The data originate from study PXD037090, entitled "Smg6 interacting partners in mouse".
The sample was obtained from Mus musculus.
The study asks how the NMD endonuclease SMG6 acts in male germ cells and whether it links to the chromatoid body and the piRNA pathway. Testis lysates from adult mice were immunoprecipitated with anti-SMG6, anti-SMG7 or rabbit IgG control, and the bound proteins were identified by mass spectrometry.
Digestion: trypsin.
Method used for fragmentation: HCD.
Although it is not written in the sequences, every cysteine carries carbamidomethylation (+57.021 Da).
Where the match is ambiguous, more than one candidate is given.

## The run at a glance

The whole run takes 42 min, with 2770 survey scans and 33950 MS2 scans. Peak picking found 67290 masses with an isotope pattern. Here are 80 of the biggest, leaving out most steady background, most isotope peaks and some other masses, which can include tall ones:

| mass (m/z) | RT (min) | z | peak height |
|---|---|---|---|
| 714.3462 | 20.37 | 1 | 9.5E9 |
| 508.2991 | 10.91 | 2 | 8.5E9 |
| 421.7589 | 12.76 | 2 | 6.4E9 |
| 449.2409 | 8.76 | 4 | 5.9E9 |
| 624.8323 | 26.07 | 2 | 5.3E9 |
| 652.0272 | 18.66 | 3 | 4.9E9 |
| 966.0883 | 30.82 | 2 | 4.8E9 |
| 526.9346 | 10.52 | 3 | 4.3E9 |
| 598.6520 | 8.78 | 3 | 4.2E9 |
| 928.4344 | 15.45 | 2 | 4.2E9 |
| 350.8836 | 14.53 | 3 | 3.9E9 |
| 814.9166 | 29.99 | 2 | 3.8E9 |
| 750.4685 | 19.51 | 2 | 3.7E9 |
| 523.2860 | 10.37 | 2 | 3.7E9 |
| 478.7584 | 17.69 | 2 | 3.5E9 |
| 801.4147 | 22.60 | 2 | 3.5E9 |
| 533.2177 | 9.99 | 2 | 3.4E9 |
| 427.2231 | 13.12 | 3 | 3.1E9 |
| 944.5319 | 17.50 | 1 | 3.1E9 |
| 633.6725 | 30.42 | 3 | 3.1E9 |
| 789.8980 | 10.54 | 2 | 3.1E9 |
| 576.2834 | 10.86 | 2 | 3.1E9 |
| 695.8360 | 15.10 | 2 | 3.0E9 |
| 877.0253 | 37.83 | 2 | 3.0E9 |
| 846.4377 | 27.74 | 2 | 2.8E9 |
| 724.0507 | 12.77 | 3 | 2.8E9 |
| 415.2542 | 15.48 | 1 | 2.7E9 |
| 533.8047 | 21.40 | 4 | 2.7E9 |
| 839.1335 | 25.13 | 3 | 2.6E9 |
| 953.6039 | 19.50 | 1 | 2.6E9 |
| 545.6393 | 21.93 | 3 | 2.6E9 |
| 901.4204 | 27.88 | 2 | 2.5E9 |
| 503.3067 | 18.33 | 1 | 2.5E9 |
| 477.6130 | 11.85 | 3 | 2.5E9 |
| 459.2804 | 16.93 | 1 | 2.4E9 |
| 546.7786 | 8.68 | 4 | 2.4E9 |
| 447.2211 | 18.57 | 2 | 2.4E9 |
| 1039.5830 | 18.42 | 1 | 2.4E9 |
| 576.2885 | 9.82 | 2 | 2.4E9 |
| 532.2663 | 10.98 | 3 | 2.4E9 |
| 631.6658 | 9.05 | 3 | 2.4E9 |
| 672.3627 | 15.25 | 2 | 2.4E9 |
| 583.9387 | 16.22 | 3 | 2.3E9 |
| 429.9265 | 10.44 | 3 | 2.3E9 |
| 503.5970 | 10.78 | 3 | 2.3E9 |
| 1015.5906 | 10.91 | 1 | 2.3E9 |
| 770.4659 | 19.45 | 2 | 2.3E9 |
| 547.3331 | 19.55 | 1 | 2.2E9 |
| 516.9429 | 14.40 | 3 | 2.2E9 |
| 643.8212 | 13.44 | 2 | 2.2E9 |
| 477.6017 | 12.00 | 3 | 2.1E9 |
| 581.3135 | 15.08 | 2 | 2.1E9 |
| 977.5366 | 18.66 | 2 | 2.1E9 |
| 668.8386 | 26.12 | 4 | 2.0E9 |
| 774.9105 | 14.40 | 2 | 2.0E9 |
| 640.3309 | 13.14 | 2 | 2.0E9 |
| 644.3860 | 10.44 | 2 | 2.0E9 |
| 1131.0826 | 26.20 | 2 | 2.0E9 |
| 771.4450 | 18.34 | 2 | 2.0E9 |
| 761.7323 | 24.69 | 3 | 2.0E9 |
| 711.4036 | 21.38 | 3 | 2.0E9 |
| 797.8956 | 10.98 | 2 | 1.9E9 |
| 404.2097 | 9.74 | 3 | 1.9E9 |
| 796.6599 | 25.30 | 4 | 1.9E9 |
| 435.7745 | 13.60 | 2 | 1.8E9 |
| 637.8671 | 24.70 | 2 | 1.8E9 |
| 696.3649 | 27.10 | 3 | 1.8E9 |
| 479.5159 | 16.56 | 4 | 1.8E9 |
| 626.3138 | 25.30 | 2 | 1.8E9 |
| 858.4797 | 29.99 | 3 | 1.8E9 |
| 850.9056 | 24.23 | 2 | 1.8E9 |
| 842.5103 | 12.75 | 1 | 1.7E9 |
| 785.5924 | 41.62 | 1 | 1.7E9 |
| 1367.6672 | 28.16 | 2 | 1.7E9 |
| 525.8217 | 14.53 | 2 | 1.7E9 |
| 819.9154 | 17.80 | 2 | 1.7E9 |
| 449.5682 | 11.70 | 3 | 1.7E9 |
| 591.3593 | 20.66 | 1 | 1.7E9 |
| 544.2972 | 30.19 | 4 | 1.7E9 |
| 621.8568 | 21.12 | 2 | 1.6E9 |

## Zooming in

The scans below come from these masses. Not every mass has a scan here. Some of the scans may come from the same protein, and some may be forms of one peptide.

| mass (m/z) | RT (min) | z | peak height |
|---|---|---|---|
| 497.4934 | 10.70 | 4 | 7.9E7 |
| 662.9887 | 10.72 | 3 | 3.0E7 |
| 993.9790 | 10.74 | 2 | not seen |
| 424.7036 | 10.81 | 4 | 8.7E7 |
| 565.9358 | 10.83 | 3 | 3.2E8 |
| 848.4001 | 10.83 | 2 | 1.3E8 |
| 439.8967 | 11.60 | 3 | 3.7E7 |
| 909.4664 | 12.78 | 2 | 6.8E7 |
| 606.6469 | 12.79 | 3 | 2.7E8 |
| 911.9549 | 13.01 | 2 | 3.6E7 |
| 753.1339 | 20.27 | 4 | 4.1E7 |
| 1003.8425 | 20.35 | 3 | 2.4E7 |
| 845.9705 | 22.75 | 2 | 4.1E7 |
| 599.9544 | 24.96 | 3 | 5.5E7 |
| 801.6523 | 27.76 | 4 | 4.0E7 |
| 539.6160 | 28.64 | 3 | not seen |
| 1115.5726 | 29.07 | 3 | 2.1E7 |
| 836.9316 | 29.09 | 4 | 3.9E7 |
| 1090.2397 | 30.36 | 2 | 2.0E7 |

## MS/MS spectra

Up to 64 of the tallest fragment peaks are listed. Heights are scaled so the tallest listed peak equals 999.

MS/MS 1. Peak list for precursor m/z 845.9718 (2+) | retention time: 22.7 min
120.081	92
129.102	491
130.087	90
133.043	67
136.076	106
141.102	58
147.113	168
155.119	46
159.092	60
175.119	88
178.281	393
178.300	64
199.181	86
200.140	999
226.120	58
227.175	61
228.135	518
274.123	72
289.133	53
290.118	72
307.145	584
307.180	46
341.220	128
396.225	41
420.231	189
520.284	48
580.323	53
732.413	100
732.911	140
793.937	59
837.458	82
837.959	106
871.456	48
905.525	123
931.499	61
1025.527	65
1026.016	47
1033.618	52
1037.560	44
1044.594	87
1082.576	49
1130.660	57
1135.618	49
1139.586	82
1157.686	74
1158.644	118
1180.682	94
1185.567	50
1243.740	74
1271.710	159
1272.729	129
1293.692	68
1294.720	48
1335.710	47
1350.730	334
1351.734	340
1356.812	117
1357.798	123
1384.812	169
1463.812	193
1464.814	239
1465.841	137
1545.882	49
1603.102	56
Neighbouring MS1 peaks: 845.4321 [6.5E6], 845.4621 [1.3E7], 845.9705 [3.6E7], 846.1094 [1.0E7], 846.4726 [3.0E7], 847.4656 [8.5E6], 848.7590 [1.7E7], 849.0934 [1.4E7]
Assigned peaks:
- imm F, 120.081
- y(1)-H2O, 129.102
- y(1)-NH3, 130.087
- imm C(cam), 133.043
- y(1), 147.113
- int(IL-CO), 199.181
- a(2), 200.140
- int(IL), 227.175
- b(2), 228.135
- int(IC), 274.123
- y(2)-H2O, 289.133
- y(2)-NH3, 290.118
- y(2), 307.145
- b(3), 341.220
- y(3), 420.231
- y(13)++, 732.413
- y(13)++ M+1, 732.911
- precursor-NH3++, 837.458
- precursor-NH3++ M+1, 837.959
- y(9), 1135.618
- b(11), 1158.644
- b(12), 1271.710
- y(11), 1293.692
- y(12), 1350.730
- y(12) M+1, 1351.734
- a(13), 1356.812
- b(13), 1384.812
- y(13), 1463.812
- y(13) M+1, 1464.814
Hits:
1) NILGGTVFREAIICK - 0.99
Source protein: Isocitrate dehydrogenase [NADP] cytoplasmic (Idh1, O88844)

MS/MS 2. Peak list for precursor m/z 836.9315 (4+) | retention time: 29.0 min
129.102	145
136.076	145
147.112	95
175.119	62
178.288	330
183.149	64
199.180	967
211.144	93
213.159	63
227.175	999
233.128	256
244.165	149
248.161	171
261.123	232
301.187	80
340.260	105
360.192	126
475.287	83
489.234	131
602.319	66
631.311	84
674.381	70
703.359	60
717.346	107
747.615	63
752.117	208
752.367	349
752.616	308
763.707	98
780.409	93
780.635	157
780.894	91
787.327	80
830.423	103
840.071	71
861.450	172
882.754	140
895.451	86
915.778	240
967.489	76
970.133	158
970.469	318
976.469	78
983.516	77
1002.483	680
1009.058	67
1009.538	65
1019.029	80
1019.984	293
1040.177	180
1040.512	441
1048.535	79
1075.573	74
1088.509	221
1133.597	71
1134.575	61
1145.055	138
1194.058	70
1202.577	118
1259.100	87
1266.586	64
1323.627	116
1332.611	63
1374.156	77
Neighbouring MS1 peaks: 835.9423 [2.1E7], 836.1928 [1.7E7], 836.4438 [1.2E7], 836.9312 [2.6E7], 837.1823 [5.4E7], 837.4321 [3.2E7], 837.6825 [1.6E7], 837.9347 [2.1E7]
Assigned peaks:
- y(1)-H2O, 129.102
- imm Y, 136.076
- y(1), 147.112
- int(LP-CO), 183.149
- a(2), 199.180
- int(LP), 211.144
- b(2), 227.175
- int(PY-CO), 233.128
- y(2), 248.161
- int(PY), 261.123
- b(3), 340.260
- int(PYV), 360.192
- y(4), 475.287
- int(PYVE), 489.234
- int(PYVEL), 602.319
- y(11)++, 631.311
- int(PYVELD), 717.346
- y(26)++++, 752.117
- y(13)++, 752.367
- y(20)+++, 763.707
- y(14)++, 780.894
- y(23)+++, 882.754
- y(24)+++, 915.778
- y(25)+++, 970.133
- y(25)+++ M+1, 970.469
- y(17)++, 976.469
- y(26)+++, 1002.483
- y(18)++, 1019.984
- y(27)+++, 1040.177
- y(27)+++ M+1, 1040.512
- y(19)++, 1088.509
- y(20)++, 1145.055
- y(21)-NH3++, 1194.058
- y(21)++, 1202.577
- y(22)++, 1259.100
- y(23)++, 1323.627
Hits:
1) LILPYVELDLHSYDLGIENRDATNDQVTK - 0.99
Source protein: Isocitrate dehydrogenase [NADP] cytoplasmic (Idh1, O88844)

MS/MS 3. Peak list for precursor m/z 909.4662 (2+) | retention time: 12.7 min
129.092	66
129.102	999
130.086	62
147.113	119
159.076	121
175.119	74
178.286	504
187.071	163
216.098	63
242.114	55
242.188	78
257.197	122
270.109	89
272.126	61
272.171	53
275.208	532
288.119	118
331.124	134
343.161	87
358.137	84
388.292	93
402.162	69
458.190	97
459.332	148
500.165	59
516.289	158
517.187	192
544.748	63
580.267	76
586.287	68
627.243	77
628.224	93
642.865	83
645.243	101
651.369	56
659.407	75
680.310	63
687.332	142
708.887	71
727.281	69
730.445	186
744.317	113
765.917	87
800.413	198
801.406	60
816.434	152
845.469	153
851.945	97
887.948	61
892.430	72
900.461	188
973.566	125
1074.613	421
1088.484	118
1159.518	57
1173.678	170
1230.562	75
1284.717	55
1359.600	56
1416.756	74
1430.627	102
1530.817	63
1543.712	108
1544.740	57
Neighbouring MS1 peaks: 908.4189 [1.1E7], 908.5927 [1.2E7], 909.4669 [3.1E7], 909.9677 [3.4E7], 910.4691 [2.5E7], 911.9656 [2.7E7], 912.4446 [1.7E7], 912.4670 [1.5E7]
Assigned peaks:
- y(1)-H2O, 129.102
- y(1)-NH3, 130.086
- y(1), 147.113
- a(2), 159.076
- b(2), 187.071
- int(TN), 216.098
- int(IK), 242.188
- y(2)-H2O, 257.197
- b(3)-H2O, 270.109
- int(AAE), 272.126
- y(2), 275.208
- b(3), 288.119
- int(TND), 331.124
- int(DQV), 343.161
- int(NDQ), 358.137
- y(3), 388.292
- b(4), 402.162
- y(4), 459.332
- b(5)-NH3, 500.165
- b(5), 517.187
- b(10)++, 544.748
- b(11)++, 580.267
- b(6)-H2O, 627.243
- b(6)-NH3, 628.224
- y(12)-NH3++, 642.865
- b(6), 645.243
- y(12)++, 651.369
- y(6), 659.407
- b(13)++, 680.310
- y(13)++, 708.887
- b(7)-NH3, 727.281
- y(7), 730.445
- b(7), 744.317
- y(14)++, 765.917
- y(15)++, 816.434
- y(8), 845.469
- y(16)++, 851.945
- precursor-H2O++, 900.461
- y(9), 973.566
- y(10), 1074.613
- b(10), 1088.484
- b(11), 1159.518
- y(11), 1173.678
- b(12), 1230.562
- y(12)-NH3, 1284.717
- b(13), 1359.600
- y(13), 1416.756
- b(14), 1430.627
- y(14), 1530.817
- b(15), 1543.712
Hits:
1) DATNDQVTKDAAEAIKK - 0.99
Source protein: Isocitrate dehydrogenase [NADP] cytoplasmic (Idh1, O88844)

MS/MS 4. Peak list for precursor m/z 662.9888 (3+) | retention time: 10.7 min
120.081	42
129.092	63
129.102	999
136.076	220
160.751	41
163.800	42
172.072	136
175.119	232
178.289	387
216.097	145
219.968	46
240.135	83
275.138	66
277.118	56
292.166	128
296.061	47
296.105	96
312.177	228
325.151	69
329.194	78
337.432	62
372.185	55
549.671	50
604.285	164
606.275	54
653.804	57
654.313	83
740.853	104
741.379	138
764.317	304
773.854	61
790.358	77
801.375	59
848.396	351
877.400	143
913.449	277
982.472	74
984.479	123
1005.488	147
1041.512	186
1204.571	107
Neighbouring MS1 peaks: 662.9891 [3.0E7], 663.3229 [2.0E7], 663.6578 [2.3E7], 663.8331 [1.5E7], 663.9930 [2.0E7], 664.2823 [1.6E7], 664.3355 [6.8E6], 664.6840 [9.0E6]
Assigned peaks:
- imm F, 120.081
- imm Y, 136.076
- y(1), 175.119
- int(SQ), 216.097
- b(2)-NH3, 275.138
- int(FE), 277.118
- b(2), 292.166
- y(2), 312.177
- y(4), 604.285
- b(5), 654.313
- y(11)++, 740.853
- y(5), 764.317
- y(13)++, 848.396
- y(6), 877.400
- b(8), 982.472
- y(7), 1005.488
- y(9), 1204.571
Hits:
1) YKSQFEAQKICYEHR - 0.99
Source protein: Isocitrate dehydrogenase [NADP] cytoplasmic (Idh1, O88844)
Looks chimeric with: GGGLGQGVQGDAGPR [z=2] - b(3) 172.072, y(3) 329.194, y(10) 984.479, y(11) 1041.512

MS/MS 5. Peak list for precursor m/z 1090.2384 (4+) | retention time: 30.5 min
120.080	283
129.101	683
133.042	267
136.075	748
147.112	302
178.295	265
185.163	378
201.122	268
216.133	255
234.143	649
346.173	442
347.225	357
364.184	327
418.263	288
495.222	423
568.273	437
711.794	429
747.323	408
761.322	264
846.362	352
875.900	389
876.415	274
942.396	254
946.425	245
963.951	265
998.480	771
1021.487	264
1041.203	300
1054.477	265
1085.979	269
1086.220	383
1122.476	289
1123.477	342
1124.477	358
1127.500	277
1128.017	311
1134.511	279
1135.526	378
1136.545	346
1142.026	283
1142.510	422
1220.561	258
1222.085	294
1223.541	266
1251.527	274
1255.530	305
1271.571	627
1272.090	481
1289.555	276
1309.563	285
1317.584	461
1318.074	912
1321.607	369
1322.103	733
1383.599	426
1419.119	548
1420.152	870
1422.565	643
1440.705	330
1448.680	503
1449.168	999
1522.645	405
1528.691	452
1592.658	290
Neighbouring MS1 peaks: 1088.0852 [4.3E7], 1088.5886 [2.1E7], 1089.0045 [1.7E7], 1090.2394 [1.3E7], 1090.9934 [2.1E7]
Assigned peaks:
- imm F, 120.080
- y(1)-H2O, 129.101
- imm Y, 136.075
- y(1), 147.112
- b(2), 201.122
- y(2)-H2O, 216.133
- y(2), 234.143
- b(3)-H2O, 346.173
- y(3), 347.225
- b(3), 364.184
- y(4), 418.263
- b(4), 495.222
- y(10)++, 568.273
- b(13)++, 711.794
- b(14)++, 761.322
- b(7), 846.362
- y(25)+++, 946.425
- y(9), 998.480
- precursor-NH3++++, 1085.979
- b(9), 1122.476
- b(9) M+1, 1123.477
- b(9) M+2, 1124.477
- y(10), 1135.526
- y(20)++, 1142.510
- b(10), 1251.527
- y(34)+++, 1255.530
- y(22)++, 1289.555
- y(23)-NH3++, 1309.563
- y(23)++, 1318.074
- y(24)++, 1383.599
- y(25)++, 1419.119
- b(13), 1422.565
- b(15), 1592.658
Hits:
1) VTYMVHDFEEGGGVAMGMYN[Deamidated]QDKSIEDFAHSSFQMALSK - 0.30
2) VTYMVHDFEEGGGVAMGMYNQ[Deamidated]DKSIEDFAHSSFQMALSK - 0.15
3) VTYMVHDFEEGGGVAMGMYNQDKSIEDFAHSSFQMALSK as its M+1 isotope - 0.10
Source protein: Isocitrate dehydrogenase [NADP] cytoplasmic (Idh1, O88844), if the peptide is right

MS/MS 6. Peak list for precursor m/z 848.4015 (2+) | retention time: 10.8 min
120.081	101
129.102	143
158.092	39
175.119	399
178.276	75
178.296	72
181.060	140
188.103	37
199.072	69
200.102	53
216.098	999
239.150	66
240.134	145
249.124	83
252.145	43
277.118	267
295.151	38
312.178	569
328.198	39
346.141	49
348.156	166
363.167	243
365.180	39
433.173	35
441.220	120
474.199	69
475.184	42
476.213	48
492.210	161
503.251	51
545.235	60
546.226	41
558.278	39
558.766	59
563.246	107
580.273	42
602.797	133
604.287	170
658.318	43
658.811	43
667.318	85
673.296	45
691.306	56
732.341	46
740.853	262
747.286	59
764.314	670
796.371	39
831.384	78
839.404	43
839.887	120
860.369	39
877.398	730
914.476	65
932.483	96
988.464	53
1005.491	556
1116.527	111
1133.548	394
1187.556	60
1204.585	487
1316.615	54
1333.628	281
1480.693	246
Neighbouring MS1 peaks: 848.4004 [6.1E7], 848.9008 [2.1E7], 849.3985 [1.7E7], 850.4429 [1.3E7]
Compared with scan 4, the neutral mass is about 291.16 Da lighter. Recurring here: scan 4's y(1), y(2), y(4), y(5), y(6), y(7), y(9) and y(11)++. Moved by the same mass: scan 4's b(8) to 691.306 (b(6) here).
Assigned peaks:
- imm F, 120.081
- y(1)-NH3, 158.092
- y(1), 175.119
- a(2), 188.103
- b(2)-NH3, 199.072
- int(AQ), 200.102
- b(2), 216.098
- int(FE-CO), 249.124
- int(FE), 277.118
- y(2)-NH3, 295.151
- y(2), 312.178
- int(AQK), 328.198
- b(3)-NH3, 346.141
- int(FEA), 348.156
- b(3), 363.167
- y(3), 441.220
- b(4)-H2O, 474.199
- b(4)-NH3, 475.184
- int(QFEA), 476.213
- b(4), 492.210
- y(7)++, 503.251
- b(5)-H2O, 545.235
- y(8)-H2O++, 558.278
- y(8)-NH3++, 558.766
- b(5), 563.246
- y(9)++, 602.797
- y(4), 604.287
- y(10)-H2O++, 658.318
- y(10)-NH3++, 658.811
- y(10)++, 667.318
- b(6)-H2O, 673.296
- b(6), 691.306
- y(11)-NH3++, 732.341
- y(11)++, 740.853
- y(5)-NH3, 747.286
- y(5), 764.314
- y(12)-NH3++, 796.371
- precursor-NH3++, 839.887
- y(6)-NH3, 860.369
- y(6), 877.398
- b(8)-H2O, 914.476
- b(8), 932.483
- y(7)-NH3, 988.464
- y(7), 1005.491
- y(8)-NH3, 1116.527
- y(8), 1133.548
- y(9)-NH3, 1187.556
- y(9), 1204.585
- y(10)-NH3, 1316.615
- y(10), 1333.628
- y(11), 1480.693
Hits:
1) SQFEAQKICYEHR - 0.99
Source protein: Isocitrate dehydrogenase [NADP] cytoplasmic (Idh1, O88844)

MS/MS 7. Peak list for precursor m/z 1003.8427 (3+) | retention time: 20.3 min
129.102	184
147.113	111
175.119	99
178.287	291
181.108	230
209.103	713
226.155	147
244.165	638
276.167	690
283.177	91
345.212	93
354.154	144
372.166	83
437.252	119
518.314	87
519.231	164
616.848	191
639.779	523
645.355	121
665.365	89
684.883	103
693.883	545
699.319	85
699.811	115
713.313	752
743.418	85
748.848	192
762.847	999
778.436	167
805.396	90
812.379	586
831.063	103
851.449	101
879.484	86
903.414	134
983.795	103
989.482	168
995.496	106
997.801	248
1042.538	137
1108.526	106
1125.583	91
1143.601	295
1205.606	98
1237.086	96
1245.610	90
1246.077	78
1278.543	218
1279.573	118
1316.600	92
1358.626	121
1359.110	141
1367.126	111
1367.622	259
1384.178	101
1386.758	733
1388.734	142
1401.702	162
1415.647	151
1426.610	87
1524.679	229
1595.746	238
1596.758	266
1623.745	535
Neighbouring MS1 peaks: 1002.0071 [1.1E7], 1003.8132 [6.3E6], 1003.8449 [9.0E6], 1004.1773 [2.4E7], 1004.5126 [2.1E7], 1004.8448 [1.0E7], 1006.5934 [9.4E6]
Assigned peaks:
- y(1)-H2O, 129.102
- y(1), 147.113
- a(2), 181.108
- b(2), 209.103
- y(2)-H2O, 226.155
- y(2), 244.165
- int(PGK), 283.177
- y(3), 345.212
- b(3)-H2O, 354.154
- b(3), 372.166
- int(PGPGK), 437.252
- y(11)++, 616.848
- b(11)++, 639.779
- y(12)++, 645.355
- y(13)-H2O++, 684.883
- y(13)++, 693.883
- b(12)++, 713.313
- y(14)++, 743.418
- b(13)++, 762.847
- b(14)++, 812.379
- y(7), 851.449
- b(11), 1278.543
- y(13), 1386.758
- b(13), 1524.679
- b(14), 1623.745
Hits:
1) HAYGDQYRATDFVVPGPGKVEITYTPK - 0.90
Source protein: Isocitrate dehydrogenase [NADP] cytoplasmic (Idh1, O88844)

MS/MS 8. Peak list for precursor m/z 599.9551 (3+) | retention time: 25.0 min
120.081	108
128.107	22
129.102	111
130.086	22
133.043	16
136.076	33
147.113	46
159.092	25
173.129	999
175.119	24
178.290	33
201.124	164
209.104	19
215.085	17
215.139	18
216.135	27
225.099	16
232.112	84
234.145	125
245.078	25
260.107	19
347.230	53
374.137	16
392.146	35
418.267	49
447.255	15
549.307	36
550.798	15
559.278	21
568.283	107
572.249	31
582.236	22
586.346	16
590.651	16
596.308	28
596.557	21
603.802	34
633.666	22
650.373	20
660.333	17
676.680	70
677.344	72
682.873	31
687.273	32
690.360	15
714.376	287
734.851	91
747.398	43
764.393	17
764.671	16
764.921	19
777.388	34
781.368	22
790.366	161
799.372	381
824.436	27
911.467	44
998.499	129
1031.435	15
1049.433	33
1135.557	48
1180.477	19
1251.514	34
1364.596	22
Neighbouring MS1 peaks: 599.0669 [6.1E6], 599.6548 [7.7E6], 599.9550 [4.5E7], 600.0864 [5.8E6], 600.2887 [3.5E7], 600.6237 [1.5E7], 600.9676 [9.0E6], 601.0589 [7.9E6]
Assigned peaks:
- imm F, 120.081
- y(1)-H2O, 129.102
- y(1)-NH3, 130.086
- y(1), 147.113
- a(2), 173.129
- b(2), 201.124
- int(AH), 209.104
- y(2)-H2O, 216.135
- int(HS), 225.099
- int(QM-CO), 232.112
- y(2), 234.145
- int(ED), 245.078
- int(QM), 260.107
- y(3), 347.230
- int(EDF-H2O), 374.137
- int(EDF), 392.146
- y(4), 418.267
- y(5), 549.307
- y(10)-H2O++, 559.278
- y(10)++, 568.283
- y(11)++, 603.802
- y(13)++, 734.851
- y(14)-H2O++, 790.366
- y(14)++, 799.372
- y(7), 824.436
- y(8), 911.467
- y(9), 998.499
- y(10), 1135.557
Hits:
1) SIEDFAHSSFQMALSK - 0.99
Source protein: Isocitrate dehydrogenase [NADP] cytoplasmic (Idh1, O88844)

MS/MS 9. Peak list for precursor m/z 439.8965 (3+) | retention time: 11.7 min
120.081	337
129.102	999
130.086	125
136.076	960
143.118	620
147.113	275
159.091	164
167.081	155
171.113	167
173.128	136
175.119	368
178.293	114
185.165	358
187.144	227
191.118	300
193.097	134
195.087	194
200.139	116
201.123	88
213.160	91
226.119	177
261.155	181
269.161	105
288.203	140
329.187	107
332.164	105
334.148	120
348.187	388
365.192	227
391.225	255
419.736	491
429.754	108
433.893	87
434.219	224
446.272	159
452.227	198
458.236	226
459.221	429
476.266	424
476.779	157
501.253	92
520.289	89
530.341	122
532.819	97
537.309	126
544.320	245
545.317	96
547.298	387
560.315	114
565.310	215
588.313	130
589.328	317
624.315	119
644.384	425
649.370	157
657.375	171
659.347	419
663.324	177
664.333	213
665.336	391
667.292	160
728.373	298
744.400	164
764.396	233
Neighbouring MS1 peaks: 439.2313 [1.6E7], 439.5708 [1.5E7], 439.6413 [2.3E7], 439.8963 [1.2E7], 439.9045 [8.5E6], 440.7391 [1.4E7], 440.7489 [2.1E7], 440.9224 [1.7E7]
Assigned peaks:
- imm W, 159.091
- y(1), 175.119
- y(2), 288.203
- y(6)++, 329.187
- precursor-H2O+++, 433.893
- precursor-NH3+++, 434.219
- y(4), 446.272
- y(5), 560.315
- y(6), 657.375
- y(7), 744.400
Hits:
1) QMWKSPNGTIR - 0.90
Source protein: Isocitrate dehydrogenase [NADP] cytoplasmic (Idh1, O88844)

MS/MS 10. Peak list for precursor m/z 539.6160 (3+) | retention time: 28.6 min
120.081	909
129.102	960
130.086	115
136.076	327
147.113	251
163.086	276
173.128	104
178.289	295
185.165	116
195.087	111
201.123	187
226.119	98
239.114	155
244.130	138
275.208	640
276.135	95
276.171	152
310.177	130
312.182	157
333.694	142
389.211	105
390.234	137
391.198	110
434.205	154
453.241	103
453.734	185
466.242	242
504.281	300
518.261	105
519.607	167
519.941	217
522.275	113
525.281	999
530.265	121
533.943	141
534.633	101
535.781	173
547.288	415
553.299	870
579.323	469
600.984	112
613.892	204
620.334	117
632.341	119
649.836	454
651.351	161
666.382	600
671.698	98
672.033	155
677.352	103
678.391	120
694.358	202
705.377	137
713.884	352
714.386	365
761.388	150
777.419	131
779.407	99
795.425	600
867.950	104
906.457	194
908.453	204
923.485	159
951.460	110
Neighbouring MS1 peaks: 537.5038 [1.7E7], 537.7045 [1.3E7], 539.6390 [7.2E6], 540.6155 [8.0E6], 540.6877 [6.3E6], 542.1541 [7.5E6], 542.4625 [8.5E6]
Assigned peaks:
- imm F, 120.081
- y(1)-H2O, 129.102
- y(1)-NH3, 130.086
- imm Y, 136.076
- y(1), 147.113
- a(1), 163.086
- int(KD), 244.130
- y(2), 275.208
- int(FQ), 276.135
- y(5)++, 333.694
- y(6)-H2O++, 389.211
- y(3), 390.234
- b(3), 434.205
- y(7)-H2O++, 453.241
- y(7)-NH3++, 453.734
- int(KDIF), 504.281
- int(IFQE), 518.261
- b(4)-NH3, 530.265
- precursor-NH3+++, 533.943
- y(8)++, 535.781
- b(4), 547.288
- y(4), 553.299
- y(10)++, 649.836
- y(5), 666.382
- b(5), 694.358
- y(11)-NH3++, 705.377
- y(11)++, 713.884
- y(11)++ M+1, 714.386
- y(6)-H2O, 777.419
- y(6), 795.425
- y(7)-NH3, 906.457
- y(7), 923.485
- b(7), 951.460
Hits:
1) [Carbamyl]-FKDIFQEIYDKK - 0.85
Source protein: Isocitrate dehydrogenase [NADP] cytoplasmic (Idh1, O88844)

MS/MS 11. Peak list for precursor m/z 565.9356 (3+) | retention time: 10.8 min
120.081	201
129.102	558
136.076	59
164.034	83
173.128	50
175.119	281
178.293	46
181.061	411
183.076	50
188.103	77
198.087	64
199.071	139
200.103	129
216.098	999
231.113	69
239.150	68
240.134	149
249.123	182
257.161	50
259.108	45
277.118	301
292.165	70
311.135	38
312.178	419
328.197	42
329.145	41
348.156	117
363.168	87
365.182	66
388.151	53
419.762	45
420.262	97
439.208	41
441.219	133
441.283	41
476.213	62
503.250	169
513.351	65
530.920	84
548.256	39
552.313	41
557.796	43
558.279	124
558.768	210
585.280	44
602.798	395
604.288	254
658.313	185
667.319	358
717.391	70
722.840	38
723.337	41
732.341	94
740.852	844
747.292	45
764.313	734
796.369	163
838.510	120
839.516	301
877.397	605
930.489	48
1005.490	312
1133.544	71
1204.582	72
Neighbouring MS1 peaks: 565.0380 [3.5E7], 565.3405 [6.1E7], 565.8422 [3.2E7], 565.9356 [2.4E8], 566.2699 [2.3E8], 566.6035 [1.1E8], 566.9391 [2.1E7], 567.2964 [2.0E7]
Same neutral mass as scan 6, at another charge and at about the same time. The peaks in common include that scan's y(6), y(7), y(7)++, y(8), y(9), y(9)++, y(10)++ and y(11)++.
Assigned peaks:
- imm F, 120.081
- imm Y, 136.076
- y(1), 175.119
- a(2), 188.103
- b(2)-H2O, 198.087
- b(2)-NH3, 199.071
- int(AQ), 200.103
- b(2), 216.098
- int(FE-CO), 249.123
- int(QK), 257.161
- int(FE-H2O), 259.108
- int(FE), 277.118
- int(EAQ-H2O), 311.135
- y(2), 312.178
- int(AQK), 328.197
- int(EAQ), 329.145
- int(FEA), 348.156
- b(3), 363.168
- y(3), 441.219
- int(AQKI), 441.283
- int(QFEA), 476.213
- y(7)++, 503.250
- y(8)-H2O++, 558.279
- y(8)-NH3++, 558.768
- y(9)++, 602.798
- y(4), 604.288
- y(10)-H2O++, 658.313
- y(10)++, 667.319
- y(11)-NH3++, 732.341
- y(11)++, 740.852
- y(5)-NH3, 747.292
- y(5), 764.313
- y(12)-NH3++, 796.369
- y(6), 877.397
- y(7), 1005.490
- y(8), 1133.544
- y(9), 1204.582
Hits:
1) SQFEAQKICYEHR - 0.99
Source protein: Isocitrate dehydrogenase [NADP] cytoplasmic (Idh1, O88844)

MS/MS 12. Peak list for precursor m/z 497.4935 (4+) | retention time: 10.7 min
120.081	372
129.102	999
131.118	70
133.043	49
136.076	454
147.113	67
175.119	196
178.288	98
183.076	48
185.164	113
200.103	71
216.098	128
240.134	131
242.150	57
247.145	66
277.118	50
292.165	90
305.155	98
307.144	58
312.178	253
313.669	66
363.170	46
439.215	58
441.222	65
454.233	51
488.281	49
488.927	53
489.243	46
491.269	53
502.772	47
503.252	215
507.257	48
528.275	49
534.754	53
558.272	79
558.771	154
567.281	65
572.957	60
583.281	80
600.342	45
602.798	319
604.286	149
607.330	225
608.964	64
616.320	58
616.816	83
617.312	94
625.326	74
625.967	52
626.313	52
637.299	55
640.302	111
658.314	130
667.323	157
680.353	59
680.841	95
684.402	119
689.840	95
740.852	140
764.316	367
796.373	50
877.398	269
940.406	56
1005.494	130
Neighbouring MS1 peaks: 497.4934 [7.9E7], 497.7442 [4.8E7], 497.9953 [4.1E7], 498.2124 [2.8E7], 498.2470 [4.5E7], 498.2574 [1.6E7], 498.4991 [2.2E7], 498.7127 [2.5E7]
Same neutral mass as scan 4, at another charge and at about the same time. Shared peaks include that scan's b(2), y(1), y(2), y(4), y(5), y(6), y(7) and y(11)++.
Assigned peaks:
- imm F, 120.081
- imm C(cam), 133.043
- imm Y, 136.076
- y(1), 175.119
- int(AQ), 200.103
- int(SQ), 216.098
- int(FE), 277.118
- b(2), 292.165
- y(2), 312.178
- int(SQF), 363.170
- y(3), 441.222
- b(4)-H2O, 489.243
- y(7)++, 503.252
- b(4), 507.257
- y(8)-H2O++, 558.272
- y(8)-NH3++, 558.771
- y(8)++, 567.281
- y(9)++, 602.798
- y(4), 604.286
- b(5)-NH3, 637.299
- y(10)-H2O++, 658.314
- y(10)++, 667.323
- y(11)++, 740.852
- y(5), 764.316
- y(12)-NH3++, 796.373
- y(6), 877.398
- y(7), 1005.494
Hits:
1) YKSQFEAQKICYEHR - 0.98
Source protein: Isocitrate dehydrogenase [NADP] cytoplasmic (Idh1, O88844)

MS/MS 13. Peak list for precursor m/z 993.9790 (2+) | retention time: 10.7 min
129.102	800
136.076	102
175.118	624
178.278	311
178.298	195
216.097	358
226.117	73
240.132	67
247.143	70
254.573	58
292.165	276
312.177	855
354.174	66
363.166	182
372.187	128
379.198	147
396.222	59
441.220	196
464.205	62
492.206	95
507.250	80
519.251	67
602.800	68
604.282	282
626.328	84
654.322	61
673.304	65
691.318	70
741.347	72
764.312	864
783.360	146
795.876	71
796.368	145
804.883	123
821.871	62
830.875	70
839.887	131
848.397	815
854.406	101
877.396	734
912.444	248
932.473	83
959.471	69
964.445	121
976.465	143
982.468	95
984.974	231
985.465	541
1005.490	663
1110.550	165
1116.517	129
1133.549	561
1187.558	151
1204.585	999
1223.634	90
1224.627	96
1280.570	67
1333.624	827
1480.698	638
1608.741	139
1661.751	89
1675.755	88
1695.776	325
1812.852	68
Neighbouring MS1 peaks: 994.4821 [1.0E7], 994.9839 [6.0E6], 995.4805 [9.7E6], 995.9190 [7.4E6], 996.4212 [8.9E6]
Same neutral mass as scan 4, in a different charge state and at about the same time. Recurring here: scan 4's y(1), y(2), y(4), y(5), y(6), y(7), y(9) and y(13)++.
Assigned peaks:
- imm Y, 136.076
- y(1), 175.118
- int(SQ), 216.097
- b(2), 292.165
- y(2), 312.177
- int(SQF), 363.166
- b(3), 379.198
- y(3), 441.220
- int(SQFE), 492.206
- b(4), 507.250
- y(9)++, 602.800
- y(4), 604.282
- a(5), 626.328
- b(5), 654.322
- y(5), 764.312
- b(6), 783.360
- y(12)-H2O++, 795.876
- y(12)-NH3++, 796.368
- y(12)++, 804.883
- y(13)-NH3++, 839.887
- y(13)++, 848.397
- b(7), 854.406
- y(6), 877.396
- y(14)++, 912.444
- b(8)-H2O, 964.445
- b(8), 982.468
- precursor-H2O++, 984.974
- precursor-NH3++, 985.465
- y(7), 1005.490
- b(9), 1110.550
- y(8)-NH3, 1116.517
- y(8), 1133.549
- y(9)-NH3, 1187.558
- y(9), 1204.585
- b(10), 1223.634
- b(10) M+1, 1224.627
- y(10), 1333.624
- y(11), 1480.698
- y(12), 1608.741
- b(13), 1675.755
- y(13), 1695.776
- b(14), 1812.852
Hits:
1) YKSQFEAQKICYEHR - 0.99
Source protein: Isocitrate dehydrogenase [NADP] cytoplasmic (Idh1, O88844)

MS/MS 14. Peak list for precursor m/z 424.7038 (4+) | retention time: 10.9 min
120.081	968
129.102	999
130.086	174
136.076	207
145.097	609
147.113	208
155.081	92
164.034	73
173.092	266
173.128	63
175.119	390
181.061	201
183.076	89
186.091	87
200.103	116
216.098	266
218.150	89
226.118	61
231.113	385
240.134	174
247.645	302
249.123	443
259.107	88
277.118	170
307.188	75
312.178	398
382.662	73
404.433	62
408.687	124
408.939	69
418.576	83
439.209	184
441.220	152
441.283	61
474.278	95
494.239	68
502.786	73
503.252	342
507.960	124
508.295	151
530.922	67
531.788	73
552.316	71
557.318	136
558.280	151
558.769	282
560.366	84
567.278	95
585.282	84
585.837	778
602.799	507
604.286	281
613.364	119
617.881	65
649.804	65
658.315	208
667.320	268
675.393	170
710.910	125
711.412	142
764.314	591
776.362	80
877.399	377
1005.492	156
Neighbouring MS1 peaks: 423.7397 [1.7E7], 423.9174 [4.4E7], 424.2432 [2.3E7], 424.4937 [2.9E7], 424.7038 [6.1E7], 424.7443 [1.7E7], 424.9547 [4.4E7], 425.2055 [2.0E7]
Same neutral mass as scan 11, at another charge and at about the same time. The peaks in common include scan 11's y(3), y(4), y(5), y(6), y(7), y(7)++, y(9)++ and y(10)++.
Assigned peaks:
- imm F, 120.081
- imm Y, 136.076
- y(1), 175.119
- int(AQ), 200.103
- b(2), 216.098
- int(FE-CO), 249.123
- int(FE-H2O), 259.107
- int(FE), 277.118
- y(2), 312.178
- y(5)++, 382.662
- y(3), 441.220
- int(AQKI), 441.283
- y(11)+++, 494.239
- y(7)++, 503.252
- y(8)-H2O++, 558.280
- y(8)-NH3++, 558.769
- y(8)++, 567.278
- y(9)++, 602.799
- y(4), 604.286
- y(10)-H2O++, 658.315
- y(10)++, 667.320
- y(5), 764.314
- y(6), 877.399
- y(7), 1005.492
Hits:
1) SQFEAQKICYEHR - 0.99
Source protein: Isocitrate dehydrogenase [NADP] cytoplasmic (Idh1, O88844)

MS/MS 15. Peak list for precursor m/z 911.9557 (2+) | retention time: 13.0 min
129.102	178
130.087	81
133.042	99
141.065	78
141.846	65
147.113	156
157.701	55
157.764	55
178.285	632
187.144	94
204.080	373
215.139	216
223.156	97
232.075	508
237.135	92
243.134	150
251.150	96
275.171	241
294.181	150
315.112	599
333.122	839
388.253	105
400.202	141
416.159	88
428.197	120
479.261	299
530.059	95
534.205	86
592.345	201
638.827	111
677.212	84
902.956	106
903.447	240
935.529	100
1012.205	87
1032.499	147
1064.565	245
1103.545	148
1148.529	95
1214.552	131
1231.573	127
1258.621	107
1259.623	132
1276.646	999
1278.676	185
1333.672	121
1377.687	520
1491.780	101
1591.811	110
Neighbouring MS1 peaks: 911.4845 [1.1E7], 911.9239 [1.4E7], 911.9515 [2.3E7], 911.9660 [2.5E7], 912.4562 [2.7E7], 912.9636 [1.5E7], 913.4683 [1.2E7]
Assigned peaks:
- y(1)-H2O, 129.102
- y(1)-NH3, 130.087
- a(1), 133.042
- y(1), 147.113
- int(TI-CO), 187.144
- a(2), 204.080
- int(TI), 215.139
- b(2), 232.075
- y(2), 294.181
- b(3)-H2O, 315.112
- b(3), 333.122
- b(4)-H2O, 428.197
- y(10)++, 638.827
- precursor-H2O++, 902.956
- precursor-NH3++, 903.447
- y(7), 935.529
- y(8), 1064.565
- y(10)-H2O, 1258.621
- y(10)-NH3, 1259.623
- y(10), 1276.646
- y(11), 1377.687
- y(13), 1591.811
Hits:
1) CATITPDEKRVEEFK - 0.99
Source protein: Isocitrate dehydrogenase [NADP] cytoplasmic (Idh1, O88844)
Looks chimeric with: EIVHIQAGQCGNQIGAK [z=2] - b(2) 243.134, y(3) 275.171, y(4) 388.253, b(4) 479.261, b(5) 592.345, y(12) 1231.573

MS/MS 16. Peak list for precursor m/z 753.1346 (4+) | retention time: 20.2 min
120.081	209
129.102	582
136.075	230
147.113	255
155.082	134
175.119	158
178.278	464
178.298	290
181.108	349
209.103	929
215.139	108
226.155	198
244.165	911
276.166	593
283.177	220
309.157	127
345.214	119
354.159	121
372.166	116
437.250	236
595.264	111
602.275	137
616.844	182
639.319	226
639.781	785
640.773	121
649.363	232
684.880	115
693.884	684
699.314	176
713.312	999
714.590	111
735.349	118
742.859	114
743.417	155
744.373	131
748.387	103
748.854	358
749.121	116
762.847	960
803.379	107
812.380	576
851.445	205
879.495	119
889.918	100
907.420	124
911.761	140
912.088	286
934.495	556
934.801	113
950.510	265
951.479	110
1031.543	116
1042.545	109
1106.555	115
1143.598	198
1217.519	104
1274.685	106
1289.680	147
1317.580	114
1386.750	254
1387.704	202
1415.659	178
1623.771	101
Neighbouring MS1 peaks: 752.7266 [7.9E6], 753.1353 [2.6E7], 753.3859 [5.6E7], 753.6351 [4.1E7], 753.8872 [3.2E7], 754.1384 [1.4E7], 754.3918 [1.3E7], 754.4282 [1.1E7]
Same neutral mass as scan 7, at another charge and at about the same time. The peaks in common include that scan's y(1), y(2), y(3), y(7), y(11)++, y(13), y(13)++ and y(14)++.
Assigned peaks:
- imm F, 120.081
- y(1)-H2O, 129.102
- imm Y, 136.075
- y(1), 147.113
- int(PG), 155.082
- a(2), 181.108
- b(2), 209.103
- int(IT), 215.139
- y(2)-H2O, 226.155
- y(2), 244.165
- int(PGK), 283.177
- int(PGPG), 309.157
- y(3), 345.214
- b(3)-H2O, 354.159
- b(3), 372.166
- int(PGPGK), 437.250
- y(11)++, 616.844
- b(11)++, 639.781
- y(13)-H2O++, 684.880
- y(13)++, 693.884
- b(12)++, 713.312
- y(14)++, 743.417
- b(13)++, 762.847
- b(14)-H2O++, 803.379
- b(14)++, 812.380
- y(7), 851.445
- y(8), 950.510
- y(13), 1386.750
- b(14), 1623.771
Hits:
1) HAYGDQYRATDFVVPGPGKVEITYTPK - 0.90
Source protein: Isocitrate dehydrogenase [NADP] cytoplasmic (Idh1, O88844)

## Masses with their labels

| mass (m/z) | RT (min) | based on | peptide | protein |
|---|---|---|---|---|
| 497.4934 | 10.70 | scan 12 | YKSQFEAQKICYEHR | Idh1 |
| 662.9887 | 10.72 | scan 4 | YKSQFEAQKICYEHR | Idh1 |
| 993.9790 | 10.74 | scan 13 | YKSQFEAQKICYEHR | Idh1 |
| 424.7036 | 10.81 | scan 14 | SQFEAQKICYEHR | Idh1 |
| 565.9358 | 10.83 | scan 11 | SQFEAQKICYEHR | Idh1 |
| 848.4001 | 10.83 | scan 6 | SQFEAQKICYEHR | Idh1 |
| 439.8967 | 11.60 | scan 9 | QMWKSPNGTIR | Idh1 |
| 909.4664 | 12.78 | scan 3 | DATNDQVTKDAAEAIKK | Idh1 |
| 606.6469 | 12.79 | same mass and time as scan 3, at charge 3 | DATNDQVTKDAAEAIKK | Idh1 |
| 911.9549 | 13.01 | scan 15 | CATITPDEKRVEEFK | Idh1 |
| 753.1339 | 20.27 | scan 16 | HAYGDQYRATDFVVPGPGKVEITYTPK | Idh1 |
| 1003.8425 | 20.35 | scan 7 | HAYGDQYRATDFVVPGPGKVEITYTPK | Idh1 |
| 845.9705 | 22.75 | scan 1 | NILGGTVFREAIICK | Idh1 |
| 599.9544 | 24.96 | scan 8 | SIEDFAHSSFQMALSK | Idh1 |
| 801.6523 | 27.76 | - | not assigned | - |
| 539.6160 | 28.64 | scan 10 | [Carbamyl]-FKDIFQEIYDKK | Idh1 |
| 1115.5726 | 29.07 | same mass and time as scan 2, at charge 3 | LILPYVELDLHSYDLGIENRDATNDQVTK | Idh1 |
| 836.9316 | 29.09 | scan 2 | LILPYVELDLHSYDLGIENRDATNDQVTK | Idh1 |
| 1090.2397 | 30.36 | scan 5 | VTYMVHDFEEGGGVAMGMYN[Deamidated]QDKSIEDFAHSSFQMALSK (only a guess) | Idh1, if the peptide is right |

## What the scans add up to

- Scans 1, 2, 3, 4, 6, 7, 8, 9, 10, 11, 12, 13, 14, 15 and 16: 10 peptides of Isocitrate dehydrogenase [NADP] cytoplasmic (Idh1, O88844). These scans cover residues 30-66, 73-87, 90-115, 133-159, 188-203 and 223-249 of its 414 residues. Scan 5 may belong here too.